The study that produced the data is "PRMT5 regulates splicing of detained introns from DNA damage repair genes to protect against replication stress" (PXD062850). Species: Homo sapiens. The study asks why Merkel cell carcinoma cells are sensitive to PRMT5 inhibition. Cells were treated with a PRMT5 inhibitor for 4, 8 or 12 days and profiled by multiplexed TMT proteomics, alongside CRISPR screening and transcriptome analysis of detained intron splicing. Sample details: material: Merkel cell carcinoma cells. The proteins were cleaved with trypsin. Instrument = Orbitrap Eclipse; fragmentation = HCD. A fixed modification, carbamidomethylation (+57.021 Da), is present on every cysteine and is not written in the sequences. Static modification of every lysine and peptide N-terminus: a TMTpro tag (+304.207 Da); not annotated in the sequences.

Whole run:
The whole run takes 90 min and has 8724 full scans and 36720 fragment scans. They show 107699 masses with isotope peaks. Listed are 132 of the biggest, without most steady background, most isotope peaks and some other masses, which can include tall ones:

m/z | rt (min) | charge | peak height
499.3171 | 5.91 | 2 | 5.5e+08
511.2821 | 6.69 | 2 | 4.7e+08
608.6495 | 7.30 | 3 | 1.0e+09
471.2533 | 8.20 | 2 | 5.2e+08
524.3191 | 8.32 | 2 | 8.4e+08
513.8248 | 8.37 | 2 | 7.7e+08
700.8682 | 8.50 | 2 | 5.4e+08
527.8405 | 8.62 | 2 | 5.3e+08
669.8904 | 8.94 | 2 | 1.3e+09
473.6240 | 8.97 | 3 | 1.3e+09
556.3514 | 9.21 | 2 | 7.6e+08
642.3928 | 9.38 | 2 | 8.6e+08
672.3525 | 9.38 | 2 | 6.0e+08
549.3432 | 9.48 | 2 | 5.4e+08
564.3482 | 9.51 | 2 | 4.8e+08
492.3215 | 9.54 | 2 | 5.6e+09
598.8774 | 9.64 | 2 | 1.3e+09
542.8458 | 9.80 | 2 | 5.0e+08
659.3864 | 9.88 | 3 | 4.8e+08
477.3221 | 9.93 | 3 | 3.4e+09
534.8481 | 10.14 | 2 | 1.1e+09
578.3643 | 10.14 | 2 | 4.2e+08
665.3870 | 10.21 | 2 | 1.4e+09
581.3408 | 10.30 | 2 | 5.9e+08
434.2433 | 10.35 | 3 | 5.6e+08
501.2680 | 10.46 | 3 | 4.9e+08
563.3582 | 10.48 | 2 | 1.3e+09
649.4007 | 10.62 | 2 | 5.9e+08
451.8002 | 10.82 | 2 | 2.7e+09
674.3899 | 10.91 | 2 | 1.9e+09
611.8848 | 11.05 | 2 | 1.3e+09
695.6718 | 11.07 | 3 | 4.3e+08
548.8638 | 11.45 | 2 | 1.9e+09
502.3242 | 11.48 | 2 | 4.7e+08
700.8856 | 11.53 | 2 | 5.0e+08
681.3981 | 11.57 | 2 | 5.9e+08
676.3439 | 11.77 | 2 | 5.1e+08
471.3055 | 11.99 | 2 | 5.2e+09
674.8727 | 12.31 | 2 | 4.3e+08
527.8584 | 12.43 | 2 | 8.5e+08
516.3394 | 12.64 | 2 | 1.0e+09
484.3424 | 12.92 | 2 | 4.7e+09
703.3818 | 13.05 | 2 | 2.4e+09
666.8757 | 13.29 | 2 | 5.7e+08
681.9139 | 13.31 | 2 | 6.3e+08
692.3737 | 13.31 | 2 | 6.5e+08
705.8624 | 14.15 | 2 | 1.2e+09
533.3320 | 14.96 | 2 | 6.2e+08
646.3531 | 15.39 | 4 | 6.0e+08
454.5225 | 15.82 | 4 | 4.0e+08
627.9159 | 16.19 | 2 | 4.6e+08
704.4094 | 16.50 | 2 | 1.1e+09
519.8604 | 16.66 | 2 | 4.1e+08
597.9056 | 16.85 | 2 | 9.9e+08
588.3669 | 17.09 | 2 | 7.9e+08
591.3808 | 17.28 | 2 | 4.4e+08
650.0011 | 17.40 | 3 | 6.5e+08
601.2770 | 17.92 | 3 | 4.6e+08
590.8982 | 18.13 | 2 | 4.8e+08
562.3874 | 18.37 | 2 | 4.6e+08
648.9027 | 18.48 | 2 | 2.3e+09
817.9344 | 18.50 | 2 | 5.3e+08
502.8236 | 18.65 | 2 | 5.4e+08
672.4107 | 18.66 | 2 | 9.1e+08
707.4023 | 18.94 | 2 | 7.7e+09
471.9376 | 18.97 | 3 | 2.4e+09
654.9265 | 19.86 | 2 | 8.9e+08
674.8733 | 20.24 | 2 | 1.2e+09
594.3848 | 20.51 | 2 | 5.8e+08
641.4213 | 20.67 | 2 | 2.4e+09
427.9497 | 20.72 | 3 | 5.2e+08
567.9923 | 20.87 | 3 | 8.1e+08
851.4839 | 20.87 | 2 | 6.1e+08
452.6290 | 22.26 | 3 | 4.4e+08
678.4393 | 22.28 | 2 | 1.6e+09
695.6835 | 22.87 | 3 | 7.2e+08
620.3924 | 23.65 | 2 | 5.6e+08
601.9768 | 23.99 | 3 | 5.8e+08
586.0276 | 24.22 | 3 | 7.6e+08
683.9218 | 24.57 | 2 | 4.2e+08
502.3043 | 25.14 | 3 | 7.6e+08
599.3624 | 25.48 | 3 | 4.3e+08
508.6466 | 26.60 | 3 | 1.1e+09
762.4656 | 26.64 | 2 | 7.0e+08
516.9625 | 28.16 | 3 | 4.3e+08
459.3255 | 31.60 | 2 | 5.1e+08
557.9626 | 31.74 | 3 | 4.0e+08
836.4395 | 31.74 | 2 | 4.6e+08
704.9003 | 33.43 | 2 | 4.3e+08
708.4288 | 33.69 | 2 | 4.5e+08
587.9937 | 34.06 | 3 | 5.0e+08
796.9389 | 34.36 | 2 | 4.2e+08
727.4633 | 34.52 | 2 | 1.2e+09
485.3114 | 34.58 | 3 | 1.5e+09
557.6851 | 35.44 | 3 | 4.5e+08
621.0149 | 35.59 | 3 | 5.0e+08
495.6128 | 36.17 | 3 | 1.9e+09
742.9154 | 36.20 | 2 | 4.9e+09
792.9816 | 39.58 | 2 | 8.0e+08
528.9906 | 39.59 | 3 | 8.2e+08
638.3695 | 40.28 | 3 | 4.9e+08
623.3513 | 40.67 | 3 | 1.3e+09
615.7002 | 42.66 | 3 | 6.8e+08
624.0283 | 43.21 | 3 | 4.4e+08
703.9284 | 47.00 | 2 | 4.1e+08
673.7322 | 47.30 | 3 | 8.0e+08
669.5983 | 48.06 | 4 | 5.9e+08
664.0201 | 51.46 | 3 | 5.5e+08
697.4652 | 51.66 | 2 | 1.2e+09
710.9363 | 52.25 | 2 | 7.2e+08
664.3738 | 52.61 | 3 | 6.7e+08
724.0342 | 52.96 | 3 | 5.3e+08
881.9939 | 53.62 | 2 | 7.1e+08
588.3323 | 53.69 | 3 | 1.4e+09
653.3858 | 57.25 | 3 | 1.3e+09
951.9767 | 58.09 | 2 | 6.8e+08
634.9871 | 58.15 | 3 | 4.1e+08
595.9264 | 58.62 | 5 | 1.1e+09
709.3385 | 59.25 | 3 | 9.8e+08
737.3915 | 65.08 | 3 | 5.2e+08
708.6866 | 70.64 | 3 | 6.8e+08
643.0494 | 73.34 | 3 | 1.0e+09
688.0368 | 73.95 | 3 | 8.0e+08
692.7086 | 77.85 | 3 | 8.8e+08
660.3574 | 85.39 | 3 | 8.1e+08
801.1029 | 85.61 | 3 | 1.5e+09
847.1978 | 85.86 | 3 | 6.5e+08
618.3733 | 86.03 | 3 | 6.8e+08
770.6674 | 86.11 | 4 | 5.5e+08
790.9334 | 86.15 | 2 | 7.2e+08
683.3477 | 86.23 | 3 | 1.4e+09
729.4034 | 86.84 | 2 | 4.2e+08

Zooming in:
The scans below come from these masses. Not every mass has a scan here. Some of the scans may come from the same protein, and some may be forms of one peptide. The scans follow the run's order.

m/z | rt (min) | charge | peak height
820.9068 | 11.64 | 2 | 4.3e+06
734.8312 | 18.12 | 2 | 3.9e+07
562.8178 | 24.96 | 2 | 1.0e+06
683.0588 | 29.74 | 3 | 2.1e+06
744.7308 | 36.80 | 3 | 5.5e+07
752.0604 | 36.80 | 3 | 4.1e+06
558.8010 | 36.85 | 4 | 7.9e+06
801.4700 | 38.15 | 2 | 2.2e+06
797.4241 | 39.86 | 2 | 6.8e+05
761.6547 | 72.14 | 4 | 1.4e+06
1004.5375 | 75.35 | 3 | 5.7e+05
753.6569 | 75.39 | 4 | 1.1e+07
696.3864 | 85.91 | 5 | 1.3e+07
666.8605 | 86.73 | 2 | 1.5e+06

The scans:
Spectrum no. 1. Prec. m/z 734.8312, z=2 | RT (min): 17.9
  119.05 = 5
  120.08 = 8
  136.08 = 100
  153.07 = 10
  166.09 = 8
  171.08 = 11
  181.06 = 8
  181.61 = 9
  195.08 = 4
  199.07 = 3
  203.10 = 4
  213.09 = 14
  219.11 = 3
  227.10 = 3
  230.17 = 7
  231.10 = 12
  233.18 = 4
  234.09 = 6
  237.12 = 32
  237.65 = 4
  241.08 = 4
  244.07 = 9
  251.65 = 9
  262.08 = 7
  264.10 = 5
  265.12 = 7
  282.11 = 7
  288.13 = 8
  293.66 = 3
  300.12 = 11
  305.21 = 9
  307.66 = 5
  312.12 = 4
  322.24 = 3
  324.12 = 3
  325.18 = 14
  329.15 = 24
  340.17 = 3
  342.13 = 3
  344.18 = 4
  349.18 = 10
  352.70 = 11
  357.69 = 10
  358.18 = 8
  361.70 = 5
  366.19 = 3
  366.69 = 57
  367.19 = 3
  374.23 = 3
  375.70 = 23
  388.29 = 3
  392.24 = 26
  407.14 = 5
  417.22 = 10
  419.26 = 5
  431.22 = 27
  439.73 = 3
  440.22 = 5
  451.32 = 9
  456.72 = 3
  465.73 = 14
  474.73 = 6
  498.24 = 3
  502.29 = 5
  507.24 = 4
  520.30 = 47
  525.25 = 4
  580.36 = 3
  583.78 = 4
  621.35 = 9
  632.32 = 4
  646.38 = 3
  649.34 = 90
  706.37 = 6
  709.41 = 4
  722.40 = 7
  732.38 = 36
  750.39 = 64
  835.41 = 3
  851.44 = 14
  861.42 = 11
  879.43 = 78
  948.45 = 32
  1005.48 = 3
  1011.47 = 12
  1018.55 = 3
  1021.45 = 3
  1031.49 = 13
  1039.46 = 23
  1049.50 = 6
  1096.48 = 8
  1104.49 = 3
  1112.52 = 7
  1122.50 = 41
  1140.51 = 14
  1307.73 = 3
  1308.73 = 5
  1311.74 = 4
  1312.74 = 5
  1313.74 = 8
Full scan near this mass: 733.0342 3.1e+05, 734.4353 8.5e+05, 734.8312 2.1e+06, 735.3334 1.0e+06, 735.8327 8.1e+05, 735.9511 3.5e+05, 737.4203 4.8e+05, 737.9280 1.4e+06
What each peak is:
m/z 166.09: y1 +F
m/z 329.15: y2 +Y
m/z 392.24: b1 +S
m/z 520.30: b2 +Q
m/z 649.34: b3 +E
m/z 750.39: b4 +T
m/z 879.43: b5 +E
m/z 1039.46: b6 +C
m/z 1140.51: b7 +T
m/z 502.29: b2-H2O
m/z 632.32: b3-NH3
m/z 732.38: b4-H2O
m/z 861.42: b5-H2O
m/z 1021.45: b6-H2O
m/z 1122.50: b7-H2O
m/z 621.35: a3
m/z 722.40: a4
m/z 851.44: a5
m/z 1011.47: a6
m/z 1112.52: a7
m/z 203.10: internal ET-CO
m/z 213.09: internal ET-H2O
m/z 231.10: internal ET
m/z 234.09: internal CT-CO
m/z 237.12: internal TY-CO
m/z 244.07: internal CT-H2O
m/z 262.08: internal CT
m/z 265.12: internal TY
m/z 120.08: imm. F
m/z 136.08: imm. Y
m/z 305.21: intact tag
Assignment: SQETECTYF
Certainty: 0.99
Protein: Malate dehydrogenase, mitochondrial (MDH2, P40926)

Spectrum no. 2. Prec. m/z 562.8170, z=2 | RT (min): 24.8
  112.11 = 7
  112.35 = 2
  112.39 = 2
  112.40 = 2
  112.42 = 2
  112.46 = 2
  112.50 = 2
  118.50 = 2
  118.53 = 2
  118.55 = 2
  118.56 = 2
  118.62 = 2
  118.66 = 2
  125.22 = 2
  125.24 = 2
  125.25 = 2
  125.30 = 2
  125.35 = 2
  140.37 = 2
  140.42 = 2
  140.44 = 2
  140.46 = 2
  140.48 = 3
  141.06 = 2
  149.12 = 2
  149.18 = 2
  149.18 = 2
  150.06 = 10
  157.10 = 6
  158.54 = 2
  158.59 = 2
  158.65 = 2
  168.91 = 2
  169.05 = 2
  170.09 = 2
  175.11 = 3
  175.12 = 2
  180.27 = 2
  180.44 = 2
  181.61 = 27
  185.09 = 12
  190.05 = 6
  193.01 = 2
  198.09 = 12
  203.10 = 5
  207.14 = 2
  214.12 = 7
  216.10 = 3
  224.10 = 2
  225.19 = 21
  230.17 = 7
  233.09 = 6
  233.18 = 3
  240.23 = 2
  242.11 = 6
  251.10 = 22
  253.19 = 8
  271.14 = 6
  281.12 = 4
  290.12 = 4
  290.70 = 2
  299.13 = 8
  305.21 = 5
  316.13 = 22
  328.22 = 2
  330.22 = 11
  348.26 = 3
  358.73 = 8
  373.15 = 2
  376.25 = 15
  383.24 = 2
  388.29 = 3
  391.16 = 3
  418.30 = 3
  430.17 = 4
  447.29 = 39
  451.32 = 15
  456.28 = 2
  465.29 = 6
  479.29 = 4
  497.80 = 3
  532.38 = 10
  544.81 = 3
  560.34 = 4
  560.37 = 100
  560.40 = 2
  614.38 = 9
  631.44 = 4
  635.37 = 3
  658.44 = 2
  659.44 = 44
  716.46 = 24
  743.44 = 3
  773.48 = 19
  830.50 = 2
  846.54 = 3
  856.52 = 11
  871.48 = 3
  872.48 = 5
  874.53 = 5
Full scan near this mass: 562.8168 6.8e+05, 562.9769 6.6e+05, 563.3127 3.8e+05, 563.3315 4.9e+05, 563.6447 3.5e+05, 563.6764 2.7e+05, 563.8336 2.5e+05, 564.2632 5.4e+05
What each peak is:
m/z 150.06: y1 +M
m/z 251.10: y2 +T
m/z 376.25: b1 +A
m/z 447.29: b2 +A
m/z 560.37: b3 +L
m/z 659.44: b4 +V
m/z 716.46: b5 +G
m/z 773.48: b6 +G
m/z 874.53: b7 +T
m/z 233.09: y2-H2O
m/z 391.16: y4-H2O
m/z 856.52: b7-H2O
m/z 348.26: a1
m/z 532.38: a3
m/z 631.44: a4
m/z 846.54: a7
m/z 157.10: internal VG
m/z 175.11: internal TT-CO
m/z 185.09: internal TT-H2O
m/z 198.09: internal GGT-H2O
m/z 203.10: internal TT
m/z 214.12: internal VGG
m/z 216.10: internal GGT
m/z 305.21: intact tag
Assignment: AALVGGTTM
Certainty: 0.99
Protein: Dihydropyrimidinase-related protein 1 (CRMP1, Q14194) (or a close relative)

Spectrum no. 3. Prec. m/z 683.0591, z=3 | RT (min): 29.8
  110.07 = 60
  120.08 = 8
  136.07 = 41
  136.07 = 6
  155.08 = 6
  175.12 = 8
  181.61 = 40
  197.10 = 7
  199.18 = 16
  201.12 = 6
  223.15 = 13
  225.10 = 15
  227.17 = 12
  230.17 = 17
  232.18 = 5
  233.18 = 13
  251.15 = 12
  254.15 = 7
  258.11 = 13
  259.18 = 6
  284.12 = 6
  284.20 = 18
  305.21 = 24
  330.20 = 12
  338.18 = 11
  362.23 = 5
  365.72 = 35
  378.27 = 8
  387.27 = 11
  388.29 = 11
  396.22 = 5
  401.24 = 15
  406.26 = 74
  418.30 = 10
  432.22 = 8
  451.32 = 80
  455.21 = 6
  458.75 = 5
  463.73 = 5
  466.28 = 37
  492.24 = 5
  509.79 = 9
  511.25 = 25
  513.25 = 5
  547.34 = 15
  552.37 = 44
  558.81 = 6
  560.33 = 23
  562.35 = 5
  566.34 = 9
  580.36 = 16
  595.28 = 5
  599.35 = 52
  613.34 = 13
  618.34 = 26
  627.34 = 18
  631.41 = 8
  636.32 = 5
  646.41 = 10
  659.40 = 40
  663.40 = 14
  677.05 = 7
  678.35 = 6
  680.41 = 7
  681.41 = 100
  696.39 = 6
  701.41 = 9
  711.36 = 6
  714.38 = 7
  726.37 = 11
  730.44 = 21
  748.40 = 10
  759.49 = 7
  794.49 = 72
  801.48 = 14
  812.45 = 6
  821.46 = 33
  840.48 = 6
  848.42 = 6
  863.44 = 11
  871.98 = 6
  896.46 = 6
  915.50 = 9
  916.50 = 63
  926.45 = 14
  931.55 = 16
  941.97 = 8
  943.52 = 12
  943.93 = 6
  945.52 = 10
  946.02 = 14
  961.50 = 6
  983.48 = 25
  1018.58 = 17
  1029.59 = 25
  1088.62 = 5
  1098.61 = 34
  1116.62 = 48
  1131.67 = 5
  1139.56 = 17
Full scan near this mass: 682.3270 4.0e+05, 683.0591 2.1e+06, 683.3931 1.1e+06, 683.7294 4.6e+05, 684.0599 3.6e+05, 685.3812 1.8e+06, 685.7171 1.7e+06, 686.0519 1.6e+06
What each peak is:
m/z 451.32: y1 +K
m/z 552.37: y2 +T
m/z 681.41: y3 +E
m/z 794.49: y4 +I
m/z 931.55: y5 +H
m/z 466.28: y5^2
m/z 1018.58: y6 +S
m/z 509.79: y6^2
m/z 1131.67: y7 +L
m/z 566.34: y7^2
m/z 821.46: y13^2
m/z 406.26: b1 +T
m/z 560.33: b3 +PG
m/z 659.40: b4 +V
m/z 730.44: b5 +A
m/z 801.48: b6 +A
m/z 916.50: b7 +D
m/z 1029.59: b8 +L
m/z 1116.62: b9 +S
m/z 627.34: b10^2 +H
m/z 748.40: b12^2 +IE
m/z 663.40: y3-H2O
m/z 812.45: y13-H2O^2
m/z 1098.61: b9-H2O
m/z 618.34: b10-H2O^2
m/z 378.27: a1
m/z 631.41: a4
m/z 1088.62: a9
m/z 677.05: p-H2O^3
m/z 155.08: internal PG
m/z 197.10: internal SH-CO
m/z 201.12: internal LS
m/z 223.15: internal HI-CO
m/z 225.10: internal SH
m/z 251.15: internal HI
m/z 254.15: internal PGV
m/z 258.11: internal AAD
m/z 338.18: internal LSH
m/z 396.22: internal PGVAA
m/z 511.25: internal PGVAAD
m/z 110.07: imm. H
m/z 305.21: intact tag
Assignment: TPGVAADLSHIETK
Certainty: 0.99
Protein: Malate dehydrogenase, mitochondrial (MDH2, P40926)

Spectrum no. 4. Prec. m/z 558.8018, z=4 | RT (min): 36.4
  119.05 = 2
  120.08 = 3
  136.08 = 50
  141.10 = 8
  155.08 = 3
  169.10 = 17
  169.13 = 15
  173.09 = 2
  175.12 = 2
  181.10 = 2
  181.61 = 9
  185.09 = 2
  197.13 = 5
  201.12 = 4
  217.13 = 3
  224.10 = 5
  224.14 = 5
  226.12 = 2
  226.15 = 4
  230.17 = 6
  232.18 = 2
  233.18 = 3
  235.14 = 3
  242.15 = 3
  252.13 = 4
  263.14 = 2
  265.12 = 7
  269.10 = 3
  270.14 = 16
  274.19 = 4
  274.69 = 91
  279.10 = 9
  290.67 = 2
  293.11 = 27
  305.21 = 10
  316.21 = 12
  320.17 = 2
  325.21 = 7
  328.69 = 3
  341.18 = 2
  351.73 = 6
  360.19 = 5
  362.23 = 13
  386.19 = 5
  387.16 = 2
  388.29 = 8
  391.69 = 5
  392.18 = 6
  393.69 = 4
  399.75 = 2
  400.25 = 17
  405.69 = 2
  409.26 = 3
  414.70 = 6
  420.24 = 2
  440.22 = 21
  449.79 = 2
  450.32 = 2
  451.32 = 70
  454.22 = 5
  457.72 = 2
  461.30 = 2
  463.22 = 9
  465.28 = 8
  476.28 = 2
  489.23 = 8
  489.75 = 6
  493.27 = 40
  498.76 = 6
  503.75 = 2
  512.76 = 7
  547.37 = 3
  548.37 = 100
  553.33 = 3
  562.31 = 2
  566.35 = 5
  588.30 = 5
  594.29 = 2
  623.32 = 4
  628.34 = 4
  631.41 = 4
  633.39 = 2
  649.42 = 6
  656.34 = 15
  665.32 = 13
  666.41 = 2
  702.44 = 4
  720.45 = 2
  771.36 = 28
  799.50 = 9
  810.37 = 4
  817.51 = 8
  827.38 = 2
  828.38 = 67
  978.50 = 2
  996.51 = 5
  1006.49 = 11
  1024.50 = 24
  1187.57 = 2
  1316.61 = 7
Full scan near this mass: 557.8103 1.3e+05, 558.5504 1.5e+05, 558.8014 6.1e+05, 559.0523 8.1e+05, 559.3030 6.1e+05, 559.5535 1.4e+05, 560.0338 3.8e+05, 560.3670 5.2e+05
What each peak is:
m/z 451.32: y1 +K
m/z 548.37: y2 +P
m/z 274.69: y2^2
m/z 649.42: y3 +T
m/z 325.21: y3^2
m/z 720.45: y4 +A
m/z 817.51: y5 +P
m/z 409.26: y5^2
m/z 362.23: b1 +G
m/z 493.27: b2 +M
m/z 656.34: b3 +Y
m/z 771.36: b4 +D
m/z 828.38: b5 +G
m/z 1024.50: b7 +PV
m/z 1187.57: b8 +Y
m/z 1316.61: b9 +E
m/z 631.41: y3-H2O
m/z 316.21: y3-H2O^2
m/z 702.44: y4-H2O
m/z 351.73: y4-H2O^2
m/z 799.50: y5-H2O
m/z 400.25: y5-H2O^2
m/z 449.79: y6-H2O^2
m/z 810.37: b5-H2O
m/z 1006.49: b7-H2O
m/z 465.28: a2
m/z 628.34: a3
m/z 996.51: a7
m/z 141.10: internal PA-CO
m/z 155.08: internal GP
m/z 169.10: internal PA
m/z 169.13: internal PV-CO
m/z 173.09: internal AT
m/z 197.13: internal PV
m/z 235.14: internal VY-CO
m/z 252.13: internal PAT-H2O
m/z 263.14: internal VY
m/z 265.12: internal YE-CO
m/z 270.14: internal PAT
m/z 279.10: internal YD
m/z 293.11: internal YE
m/z 360.19: internal PVY
m/z 392.18: internal VYE
m/z 489.23: internal PVYE
m/z 588.30: internal PVYEV
m/z 136.08: imm. Y
m/z 305.21: intact tag
Assignment: GMYDGPVYEVPATPK
Certainty: 0.99
Protein: Dihydropyrimidinase-related protein 1 (CRMP1, Q14194)

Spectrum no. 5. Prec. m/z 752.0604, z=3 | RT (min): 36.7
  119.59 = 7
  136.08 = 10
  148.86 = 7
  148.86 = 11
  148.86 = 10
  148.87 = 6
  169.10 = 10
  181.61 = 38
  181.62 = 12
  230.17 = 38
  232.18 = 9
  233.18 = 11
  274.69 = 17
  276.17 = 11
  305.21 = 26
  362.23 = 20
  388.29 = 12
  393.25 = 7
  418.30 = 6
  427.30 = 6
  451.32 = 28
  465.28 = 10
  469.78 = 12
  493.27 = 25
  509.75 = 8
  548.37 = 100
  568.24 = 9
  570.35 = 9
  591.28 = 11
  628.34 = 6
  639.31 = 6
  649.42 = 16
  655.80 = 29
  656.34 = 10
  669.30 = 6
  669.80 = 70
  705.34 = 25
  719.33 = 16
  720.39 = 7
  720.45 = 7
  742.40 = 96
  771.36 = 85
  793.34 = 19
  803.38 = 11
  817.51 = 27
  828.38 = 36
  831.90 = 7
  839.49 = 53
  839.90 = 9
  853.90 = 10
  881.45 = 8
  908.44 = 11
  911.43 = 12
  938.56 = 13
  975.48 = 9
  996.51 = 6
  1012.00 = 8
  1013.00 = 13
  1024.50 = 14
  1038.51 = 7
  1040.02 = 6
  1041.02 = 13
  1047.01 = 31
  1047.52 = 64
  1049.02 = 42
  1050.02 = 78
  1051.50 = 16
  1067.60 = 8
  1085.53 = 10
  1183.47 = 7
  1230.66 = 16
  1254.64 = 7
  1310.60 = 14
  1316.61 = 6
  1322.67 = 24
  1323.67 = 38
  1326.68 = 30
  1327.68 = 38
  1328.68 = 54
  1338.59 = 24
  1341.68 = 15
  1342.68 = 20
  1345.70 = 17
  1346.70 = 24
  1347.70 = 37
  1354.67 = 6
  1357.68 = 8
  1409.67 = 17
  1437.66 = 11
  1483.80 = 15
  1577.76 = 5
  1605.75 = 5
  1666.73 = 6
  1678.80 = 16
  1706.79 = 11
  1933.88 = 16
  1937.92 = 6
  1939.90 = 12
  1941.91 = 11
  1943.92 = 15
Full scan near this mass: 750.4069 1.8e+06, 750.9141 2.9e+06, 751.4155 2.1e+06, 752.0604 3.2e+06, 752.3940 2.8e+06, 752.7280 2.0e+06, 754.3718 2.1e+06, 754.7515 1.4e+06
What each peak is: no ion series assigned
Assignment: no confident match

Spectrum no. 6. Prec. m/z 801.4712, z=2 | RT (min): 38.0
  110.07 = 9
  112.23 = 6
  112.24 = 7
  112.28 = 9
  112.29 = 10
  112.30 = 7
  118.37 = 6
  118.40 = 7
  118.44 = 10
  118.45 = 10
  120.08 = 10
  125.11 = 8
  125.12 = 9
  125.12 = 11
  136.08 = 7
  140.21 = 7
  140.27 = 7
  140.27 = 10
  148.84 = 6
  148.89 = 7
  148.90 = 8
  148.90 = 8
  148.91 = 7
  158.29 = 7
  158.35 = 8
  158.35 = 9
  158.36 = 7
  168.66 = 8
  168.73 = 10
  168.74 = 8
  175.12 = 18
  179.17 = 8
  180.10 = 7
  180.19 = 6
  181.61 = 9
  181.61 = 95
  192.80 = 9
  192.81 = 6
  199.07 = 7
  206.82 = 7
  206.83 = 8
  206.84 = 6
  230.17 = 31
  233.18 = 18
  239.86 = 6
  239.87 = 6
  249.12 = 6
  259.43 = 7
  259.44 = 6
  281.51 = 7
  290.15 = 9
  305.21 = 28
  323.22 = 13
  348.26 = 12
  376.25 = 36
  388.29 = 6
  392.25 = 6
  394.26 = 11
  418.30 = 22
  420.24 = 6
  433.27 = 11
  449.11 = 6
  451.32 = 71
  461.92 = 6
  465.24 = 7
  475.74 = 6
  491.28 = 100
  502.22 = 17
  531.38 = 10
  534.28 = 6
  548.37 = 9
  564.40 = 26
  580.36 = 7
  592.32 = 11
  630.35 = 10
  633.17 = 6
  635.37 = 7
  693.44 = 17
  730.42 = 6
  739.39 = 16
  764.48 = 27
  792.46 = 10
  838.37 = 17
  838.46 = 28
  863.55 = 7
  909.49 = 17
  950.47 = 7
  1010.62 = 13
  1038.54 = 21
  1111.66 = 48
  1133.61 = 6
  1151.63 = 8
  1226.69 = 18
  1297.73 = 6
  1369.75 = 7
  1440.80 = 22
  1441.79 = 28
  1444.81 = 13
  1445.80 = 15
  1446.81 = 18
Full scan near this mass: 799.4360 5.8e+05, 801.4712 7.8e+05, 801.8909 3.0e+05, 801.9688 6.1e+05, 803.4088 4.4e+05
What each peak is:
m/z 451.32: y1 +K
m/z 564.40: y2 +L
m/z 693.44: y3 +E
m/z 764.48: y4 +A
m/z 863.55: y5 +V
m/z 1010.62: y6 +F
m/z 1111.66: y7 +T
m/z 1226.69: y8 +N[+0.9840]
m/z 376.25: b1 +A
m/z 491.28: b2 +N[+0.9840]
m/z 592.32: b3 +T
m/z 739.39: b4 +F
m/z 838.46: b5 +V
m/z 909.49: b6 +A
m/z 1038.54: b7 +E
m/z 1151.63: b8 +L
m/z 1133.61: b8-H2O
m/z 348.26: a1
m/z 792.46: p-H2O^2
m/z 120.08: imm. F
m/z 305.21: intact tag
Assignment: AN[+0.9840]TFVAELK
Certainty: 0.99
Protein: Malate dehydrogenase, mitochondrial (MDH2, P40926)

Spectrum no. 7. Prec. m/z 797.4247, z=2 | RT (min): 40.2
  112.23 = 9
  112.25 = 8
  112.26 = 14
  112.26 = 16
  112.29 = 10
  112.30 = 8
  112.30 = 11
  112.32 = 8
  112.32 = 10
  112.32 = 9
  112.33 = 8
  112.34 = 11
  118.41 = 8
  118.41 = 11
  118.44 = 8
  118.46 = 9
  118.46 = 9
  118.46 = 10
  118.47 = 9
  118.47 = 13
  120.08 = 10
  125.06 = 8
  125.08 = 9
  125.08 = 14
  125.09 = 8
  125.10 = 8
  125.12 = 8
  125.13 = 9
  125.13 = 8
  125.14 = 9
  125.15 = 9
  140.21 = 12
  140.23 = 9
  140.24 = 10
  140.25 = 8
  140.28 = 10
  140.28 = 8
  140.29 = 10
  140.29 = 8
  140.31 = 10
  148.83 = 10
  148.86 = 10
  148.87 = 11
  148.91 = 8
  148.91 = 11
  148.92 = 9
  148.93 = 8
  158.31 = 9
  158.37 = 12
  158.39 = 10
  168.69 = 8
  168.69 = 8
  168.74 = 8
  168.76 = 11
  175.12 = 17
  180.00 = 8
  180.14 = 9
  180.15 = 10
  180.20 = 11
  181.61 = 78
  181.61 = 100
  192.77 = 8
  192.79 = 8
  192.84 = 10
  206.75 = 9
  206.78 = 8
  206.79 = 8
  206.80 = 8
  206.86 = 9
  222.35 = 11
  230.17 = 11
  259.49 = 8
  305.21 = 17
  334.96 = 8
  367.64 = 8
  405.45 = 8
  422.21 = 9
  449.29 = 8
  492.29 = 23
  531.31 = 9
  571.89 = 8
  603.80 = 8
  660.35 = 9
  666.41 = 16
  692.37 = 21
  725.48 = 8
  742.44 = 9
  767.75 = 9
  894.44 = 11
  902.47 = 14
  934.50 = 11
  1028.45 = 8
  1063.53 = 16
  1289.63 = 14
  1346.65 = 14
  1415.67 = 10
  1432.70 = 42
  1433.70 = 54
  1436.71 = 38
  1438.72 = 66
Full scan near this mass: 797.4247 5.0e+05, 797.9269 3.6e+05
What each peak is:
m/z 175.12: y1 +R
m/z 492.29: y4 +AVF
m/z 692.37: y6 +AE
m/z 934.50: y8 +LE
m/z 1063.53: y9 +E
m/z 531.31: b2 +PE
m/z 660.35: b3 +E
m/z 902.47: b5 +LE
m/z 120.08: imm. F
m/z 305.21: intact tag
Assignment: PEELEAEAVFR
Certainty: 0.60
Other possibilities: other [0.40]
Protein: Dihydropyrimidinase-related protein 1 (CRMP1, Q14194) (or a close relative), if the peptide is right

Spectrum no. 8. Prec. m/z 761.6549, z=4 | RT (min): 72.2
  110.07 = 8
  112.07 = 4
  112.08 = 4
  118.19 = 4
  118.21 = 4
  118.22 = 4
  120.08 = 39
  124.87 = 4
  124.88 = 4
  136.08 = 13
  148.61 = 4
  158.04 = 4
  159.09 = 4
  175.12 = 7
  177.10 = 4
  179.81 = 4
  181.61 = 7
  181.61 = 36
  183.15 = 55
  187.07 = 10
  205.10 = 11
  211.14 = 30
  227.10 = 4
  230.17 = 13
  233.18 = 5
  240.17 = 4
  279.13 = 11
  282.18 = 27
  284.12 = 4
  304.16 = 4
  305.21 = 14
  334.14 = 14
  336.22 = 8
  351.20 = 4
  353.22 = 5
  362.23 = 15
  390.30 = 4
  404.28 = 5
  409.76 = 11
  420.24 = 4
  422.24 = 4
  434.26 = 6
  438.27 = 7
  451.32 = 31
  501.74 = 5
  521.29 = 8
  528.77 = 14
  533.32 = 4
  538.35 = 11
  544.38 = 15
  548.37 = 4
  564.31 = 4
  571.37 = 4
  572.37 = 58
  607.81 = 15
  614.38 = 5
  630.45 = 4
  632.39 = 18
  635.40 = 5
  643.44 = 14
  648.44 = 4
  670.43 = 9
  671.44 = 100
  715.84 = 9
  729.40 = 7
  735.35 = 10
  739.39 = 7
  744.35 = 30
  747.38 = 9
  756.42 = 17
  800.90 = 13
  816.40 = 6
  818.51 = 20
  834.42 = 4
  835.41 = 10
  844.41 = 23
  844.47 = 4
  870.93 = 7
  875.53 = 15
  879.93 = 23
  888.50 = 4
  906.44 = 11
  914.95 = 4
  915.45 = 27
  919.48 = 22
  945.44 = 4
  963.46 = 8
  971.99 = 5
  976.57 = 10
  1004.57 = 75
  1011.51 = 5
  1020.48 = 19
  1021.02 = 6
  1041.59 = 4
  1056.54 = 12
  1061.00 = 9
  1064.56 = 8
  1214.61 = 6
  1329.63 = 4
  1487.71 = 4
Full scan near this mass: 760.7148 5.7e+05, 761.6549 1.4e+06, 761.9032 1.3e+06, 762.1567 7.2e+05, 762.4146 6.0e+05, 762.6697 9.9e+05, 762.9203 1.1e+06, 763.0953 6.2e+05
What each peak is:
m/z 451.32: y1 +K
m/z 538.35: y2 +S
m/z 756.42: y3 +W[+31.9898]
m/z 919.48: y4 +Y
m/z 1056.54: y5 +H
m/z 528.77: y5^2
m/z 1214.61: y7 +GT
m/z 607.81: y7^2
m/z 1329.63: y8 +D
m/z 715.84: y9^2 +T
m/z 1487.71: y10 +G
m/z 744.35: y10^2
m/z 800.90: y11^2 +L
m/z 844.41: y12^2 +S
m/z 879.93: y13^2 +A
m/z 915.45: y14^2 +A
m/z 971.99: y15^2 +I
m/z 362.23: b1 +G
m/z 572.37: b3 +PL
m/z 671.44: b4 +V
m/z 818.51: b5 +F
m/z 875.53: b6 +G
m/z 1004.57: b7 +E
m/z 739.39: y3-NH3
m/z 735.35: y10-H2O^2
m/z 835.41: y12-H2O^2
m/z 870.93: y13-H2O^2
m/z 906.44: y14-H2O^2
m/z 1011.51: y16-H2O^2
m/z 544.38: a3
m/z 643.44: a4
m/z 976.57: a7
m/z 177.10: internal FG-CO
m/z 183.15: internal PL-CO
m/z 187.07: internal GE
m/z 205.10: internal FG
m/z 211.14: internal PL
m/z 227.10: internal EP
m/z 282.18: internal PIA
m/z 284.12: internal GEP
m/z 304.16: internal VFG
m/z 334.14: internal FGE
m/z 353.22: internal PIAA
m/z 110.07: imm. H
m/z 120.08: imm. F
m/z 136.08: imm. Y
m/z 159.09: imm. W
m/z 305.21: intact tag
Assignment: GPLVFGEPIAASLGTDGTHYW[+31.9898]SK
Certainty: 0.90
Protein: Dihydropyrimidinase-related protein 1 (CRMP1, Q14194)

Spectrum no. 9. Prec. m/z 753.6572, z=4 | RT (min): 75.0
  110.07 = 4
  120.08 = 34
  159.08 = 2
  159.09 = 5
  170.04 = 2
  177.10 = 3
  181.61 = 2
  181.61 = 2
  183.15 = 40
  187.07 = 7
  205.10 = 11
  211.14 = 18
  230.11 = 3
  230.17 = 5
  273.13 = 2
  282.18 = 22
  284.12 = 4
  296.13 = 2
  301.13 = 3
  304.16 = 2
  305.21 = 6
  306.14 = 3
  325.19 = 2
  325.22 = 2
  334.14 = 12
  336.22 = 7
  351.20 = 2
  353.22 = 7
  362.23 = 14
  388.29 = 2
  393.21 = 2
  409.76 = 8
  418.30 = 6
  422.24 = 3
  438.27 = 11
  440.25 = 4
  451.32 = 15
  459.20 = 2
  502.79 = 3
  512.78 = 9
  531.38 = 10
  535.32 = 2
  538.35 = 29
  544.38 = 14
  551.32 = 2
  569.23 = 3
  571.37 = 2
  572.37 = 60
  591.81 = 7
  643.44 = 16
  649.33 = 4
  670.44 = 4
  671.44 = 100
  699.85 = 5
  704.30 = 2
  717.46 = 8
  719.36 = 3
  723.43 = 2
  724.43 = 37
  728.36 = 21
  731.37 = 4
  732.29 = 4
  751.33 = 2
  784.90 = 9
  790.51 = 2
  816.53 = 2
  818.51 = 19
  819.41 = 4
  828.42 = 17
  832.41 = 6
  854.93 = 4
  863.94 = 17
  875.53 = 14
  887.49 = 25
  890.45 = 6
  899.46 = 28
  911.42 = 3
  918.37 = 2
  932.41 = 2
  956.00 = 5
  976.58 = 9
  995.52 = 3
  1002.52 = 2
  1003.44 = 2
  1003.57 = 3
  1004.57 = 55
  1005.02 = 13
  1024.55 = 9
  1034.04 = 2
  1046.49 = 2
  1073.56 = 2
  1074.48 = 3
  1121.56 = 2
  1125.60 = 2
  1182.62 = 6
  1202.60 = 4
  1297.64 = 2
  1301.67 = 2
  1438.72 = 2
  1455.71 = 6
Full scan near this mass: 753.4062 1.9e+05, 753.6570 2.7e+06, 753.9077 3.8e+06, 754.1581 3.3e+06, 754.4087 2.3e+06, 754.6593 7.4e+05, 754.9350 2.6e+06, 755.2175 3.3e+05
Relative to scan 8, this peptide measures about 31.99 Da lighter. Recurring here: scan 8's b1, b3, b4, b5, b6, b7, y1 and y2. Shifted by that mass, divided by the ion's charge: scan 8's y3 to 724.43, y4 to 887.49, y5 to 1024.55, y5^2 to 512.78, y7 to 1182.62.
What each peak is:
m/z 451.32: y1 +K
m/z 538.35: y2 +S
m/z 724.43: y3 +W
m/z 887.49: y4 +Y
m/z 1024.55: y5 +H
m/z 512.78: y5^2
m/z 1125.60: y6 +T
m/z 1182.62: y7 +G
m/z 591.81: y7^2
m/z 1297.64: y8 +D
m/z 649.33: y8^2
m/z 699.85: y9^2 +T
m/z 1455.71: y10 +G
m/z 728.36: y10^2
m/z 784.90: y11^2 +L
m/z 828.42: y12^2 +S
m/z 863.94: y13^2 +A
m/z 899.46: y14^2 +A
m/z 956.00: y15^2 +I
m/z 362.23: b1 +G
m/z 572.37: b3 +PL
m/z 671.44: b4 +V
m/z 818.51: b5 +F
m/z 875.53: b6 +G
m/z 1004.57: b7 +E
m/z 719.36: y10-H2O^2
m/z 819.41: y12-H2O^2
m/z 854.93: y13-H2O^2
m/z 890.45: y14-H2O^2
m/z 995.52: y16-H2O^2
m/z 544.38: a3
m/z 643.44: a4
m/z 790.51: a5
m/z 976.58: a7
m/z 159.08: internal AS
m/z 177.10: internal FG-CO
m/z 183.15: internal PL-CO
m/z 187.07: internal GE
m/z 205.10: internal FG
m/z 211.14: internal PL
m/z 230.11: internal AAS
m/z 273.13: internal HY-CO
m/z 282.18: internal PIA
m/z 284.12: internal GEP
m/z 296.13: internal GTH
m/z 301.13: internal HY
m/z 304.16: internal VFG
m/z 334.14: internal FGE
m/z 353.22: internal PIAA
m/z 440.25: internal PIAAS
m/z 459.20: internal GTHY
m/z 110.07: imm. H
m/z 120.08: imm. F
m/z 159.09: imm. W
m/z 305.21: intact tag
Assignment: GPLVFGEPIAASLGTDGTHYWSK
Certainty: 0.99
Protein: Dihydropyrimidinase-related protein 1 (CRMP1, Q14194)

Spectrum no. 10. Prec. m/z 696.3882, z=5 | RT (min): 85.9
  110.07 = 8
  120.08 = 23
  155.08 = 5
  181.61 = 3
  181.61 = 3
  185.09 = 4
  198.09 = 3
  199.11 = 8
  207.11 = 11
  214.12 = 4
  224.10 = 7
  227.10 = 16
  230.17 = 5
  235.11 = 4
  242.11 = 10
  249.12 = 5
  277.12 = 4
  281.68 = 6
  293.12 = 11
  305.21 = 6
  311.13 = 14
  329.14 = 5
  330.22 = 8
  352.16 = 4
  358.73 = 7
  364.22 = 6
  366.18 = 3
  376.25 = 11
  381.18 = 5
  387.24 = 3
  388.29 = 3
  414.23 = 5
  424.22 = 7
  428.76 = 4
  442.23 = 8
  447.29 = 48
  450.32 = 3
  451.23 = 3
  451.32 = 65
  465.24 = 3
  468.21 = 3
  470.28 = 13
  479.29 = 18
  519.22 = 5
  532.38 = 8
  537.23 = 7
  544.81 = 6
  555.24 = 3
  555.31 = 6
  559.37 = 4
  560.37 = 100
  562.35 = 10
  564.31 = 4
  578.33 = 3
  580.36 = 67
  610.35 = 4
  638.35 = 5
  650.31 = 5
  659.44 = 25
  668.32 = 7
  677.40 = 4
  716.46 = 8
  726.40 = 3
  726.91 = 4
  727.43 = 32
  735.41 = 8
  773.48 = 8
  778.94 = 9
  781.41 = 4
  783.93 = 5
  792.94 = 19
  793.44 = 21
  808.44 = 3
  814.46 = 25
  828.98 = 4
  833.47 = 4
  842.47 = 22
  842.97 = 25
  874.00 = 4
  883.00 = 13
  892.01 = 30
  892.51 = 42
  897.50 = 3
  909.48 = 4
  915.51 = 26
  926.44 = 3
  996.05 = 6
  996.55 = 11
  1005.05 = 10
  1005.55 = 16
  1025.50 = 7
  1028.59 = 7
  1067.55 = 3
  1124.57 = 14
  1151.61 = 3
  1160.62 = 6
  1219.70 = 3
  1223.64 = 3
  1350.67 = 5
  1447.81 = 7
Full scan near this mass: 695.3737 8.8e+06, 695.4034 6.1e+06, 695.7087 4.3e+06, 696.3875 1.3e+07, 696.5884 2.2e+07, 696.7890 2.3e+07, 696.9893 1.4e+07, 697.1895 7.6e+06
Compared with scan 2, the neutral mass is about 2353.29 Da heavier. Recurring here: scan 2's b1, b2, b3, b4, b5 and b6.
What each peak is:
m/z 451.32: y1 +K
m/z 580.36: y2 +E
m/z 727.43: y3 +F
m/z 364.22: y3^2
m/z 814.46: y4 +S
m/z 915.51: y5 +T
m/z 1028.59: y6 +L
m/z 735.41: y11^2
m/z 376.25: b1 +A
m/z 447.29: b2 +A
m/z 560.37: b3 +L
m/z 659.44: b4 +V
m/z 716.46: b5 +G
m/z 773.48: b6 +G
m/z 1219.70: b10
m/z 1447.81: b12 +ID
m/z 792.94: b13^2 +H
m/z 842.47: b14^2 +V
m/z 892.01: b15^2 +V
m/z 1005.05: b17^2 +PE
m/z 562.35: y2-H2O
m/z 281.68: y2-H2O^2
m/z 897.50: y5-H2O
m/z 726.40: y11-H2O^2
m/z 783.93: b13-H2O^2
m/z 833.47: b14-H2O^2
m/z 883.00: b15-H2O^2
m/z 996.05: b17-H2O^2
m/z 532.38: a3
m/z 155.08: internal PG
m/z 199.11: internal PE-CO
m/z 207.11: internal SF-CO
m/z 214.12: internal VGG
m/z 224.10: internal PGS-H2O
m/z 227.10: internal PE
m/z 235.11: internal SF
m/z 242.11: internal PGS
m/z 249.12: internal FE-CO
m/z 277.12: internal FE
m/z 329.14: internal PGSS
m/z 352.16: internal DHV
m/z 366.18: internal IDH
m/z 381.18: internal PEPG
m/z 442.23: internal PGSSL
m/z 451.23: internal DHVV
m/z 465.24: internal IDHV
m/z 468.21: internal PEPGS
m/z 555.24: internal PEPGSS
m/z 555.31: internal PGSSLL
m/z 110.07: imm. H
m/z 120.08: imm. F
m/z 305.21: intact tag
m/z 726.91: y11-H2O^2 iso1
m/z 793.44: b13^2 iso1
m/z 842.97: b14^2 iso1
m/z 892.51: b15^2 iso1
m/z 996.55: b17-H2O^2 iso1
m/z 1005.55: b17^2 iso1
Assignment: AALVGGTTMIIDHVVPEPGSSLLTSFEK
Certainty: 0.99
Protein: Dihydropyrimidinase-related protein 1 (CRMP1, Q14194)

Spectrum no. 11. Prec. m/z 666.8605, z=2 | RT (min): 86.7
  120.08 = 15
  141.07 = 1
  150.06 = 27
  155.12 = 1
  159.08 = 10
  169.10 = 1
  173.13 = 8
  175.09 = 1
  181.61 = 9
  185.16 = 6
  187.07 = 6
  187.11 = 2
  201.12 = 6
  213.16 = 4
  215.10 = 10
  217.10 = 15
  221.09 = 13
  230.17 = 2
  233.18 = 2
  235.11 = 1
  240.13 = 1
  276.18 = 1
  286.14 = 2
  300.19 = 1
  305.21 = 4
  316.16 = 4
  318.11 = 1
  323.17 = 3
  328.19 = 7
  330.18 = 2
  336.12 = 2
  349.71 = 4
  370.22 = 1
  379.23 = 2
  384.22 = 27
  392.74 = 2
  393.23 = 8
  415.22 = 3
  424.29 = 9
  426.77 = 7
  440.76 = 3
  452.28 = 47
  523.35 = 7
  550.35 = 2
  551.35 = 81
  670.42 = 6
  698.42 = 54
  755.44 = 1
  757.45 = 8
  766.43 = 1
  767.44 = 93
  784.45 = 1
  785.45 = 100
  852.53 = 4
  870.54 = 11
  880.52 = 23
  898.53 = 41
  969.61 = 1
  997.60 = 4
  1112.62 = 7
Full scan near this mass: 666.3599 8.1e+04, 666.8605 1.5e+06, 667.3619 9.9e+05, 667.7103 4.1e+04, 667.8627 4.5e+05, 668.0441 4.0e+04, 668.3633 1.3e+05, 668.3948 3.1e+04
What each peak is:
m/z 150.06: y1 +M
m/z 221.09: y2 +A
m/z 336.12: y3 +D
m/z 452.28: b1 +F
m/z 551.35: b2 +V
m/z 698.42: b3 +F
m/z 785.45: b4 +S
m/z 898.53: b5 +L
m/z 997.60: b6 +V
m/z 1112.62: b7 +D
m/z 318.11: y3-H2O
m/z 767.44: b4-H2O
m/z 880.52: b5-H2O
m/z 424.29: a1
m/z 523.35: a2
m/z 670.42: a3
m/z 757.45: a4
m/z 870.54: a5
m/z 969.61: a6
m/z 159.08: internal DA-CO
m/z 173.13: internal SL-CO
m/z 185.16: internal LV-CO
m/z 187.07: internal DA
m/z 187.11: internal VD-CO
m/z 201.12: internal SL
m/z 213.16: internal LV
m/z 215.10: internal VD
m/z 217.10: internal FS-H2O
m/z 235.11: internal FS
m/z 286.14: internal VDA
m/z 300.19: internal SLV
m/z 328.19: internal LVD
m/z 415.22: internal SLVD
m/z 120.08: imm. F
m/z 305.21: intact tag
Assignment: FVFSLVDAM
Certainty: 0.99
Protein: Malate dehydrogenase, mitochondrial (MDH2, P40926)

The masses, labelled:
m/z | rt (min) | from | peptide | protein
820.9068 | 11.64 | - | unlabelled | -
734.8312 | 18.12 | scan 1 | SQETECTYF | MDH2
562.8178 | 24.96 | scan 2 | AALVGGTTM | CRMP1 (or a close relative)
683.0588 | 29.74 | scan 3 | TPGVAADLSHIETK | MDH2
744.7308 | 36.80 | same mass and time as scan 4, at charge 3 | GMYDGPVYEVPATPK | CRMP1
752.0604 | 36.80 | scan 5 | unlabelled | -
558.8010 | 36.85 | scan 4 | GMYDGPVYEVPATPK | CRMP1
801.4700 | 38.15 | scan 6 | AN[+0.9840]TFVAELK | MDH2
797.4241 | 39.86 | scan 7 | PEELEAEAVFR (uncertain) | CRMP1 (or a close relative), if the peptide is right
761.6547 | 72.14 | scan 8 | GPLVFGEPIAASLGTDGTHYW[+31.9898]SK | CRMP1
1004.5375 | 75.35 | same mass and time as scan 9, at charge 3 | GPLVFGEPIAASLGTDGTHYWSK | CRMP1
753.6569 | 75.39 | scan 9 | GPLVFGEPIAASLGTDGTHYWSK | CRMP1
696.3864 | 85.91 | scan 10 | AALVGGTTMIIDHVVPEPGSSLLTSFEK | CRMP1
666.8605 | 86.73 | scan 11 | FVFSLVDAM | MDH2

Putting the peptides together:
- Scans 1, 3, 6 and 11: 4 peptides of Malate dehydrogenase, mitochondrial (MDH2, P40926). These scans cover residues 61-74, 177-185, 258-266 and 280-288 of its 338 residues.
- Scans 2, 4, 8, 9 and 10: 4 peptides of Dihydropyrimidinase-related protein 1 (CRMP1, Q14194). These scans cover residues 95-122, 271-293 and 497-511 of its 572 residues. 1 of the peptides could also come from a close relative. Scan 7 may belong here too.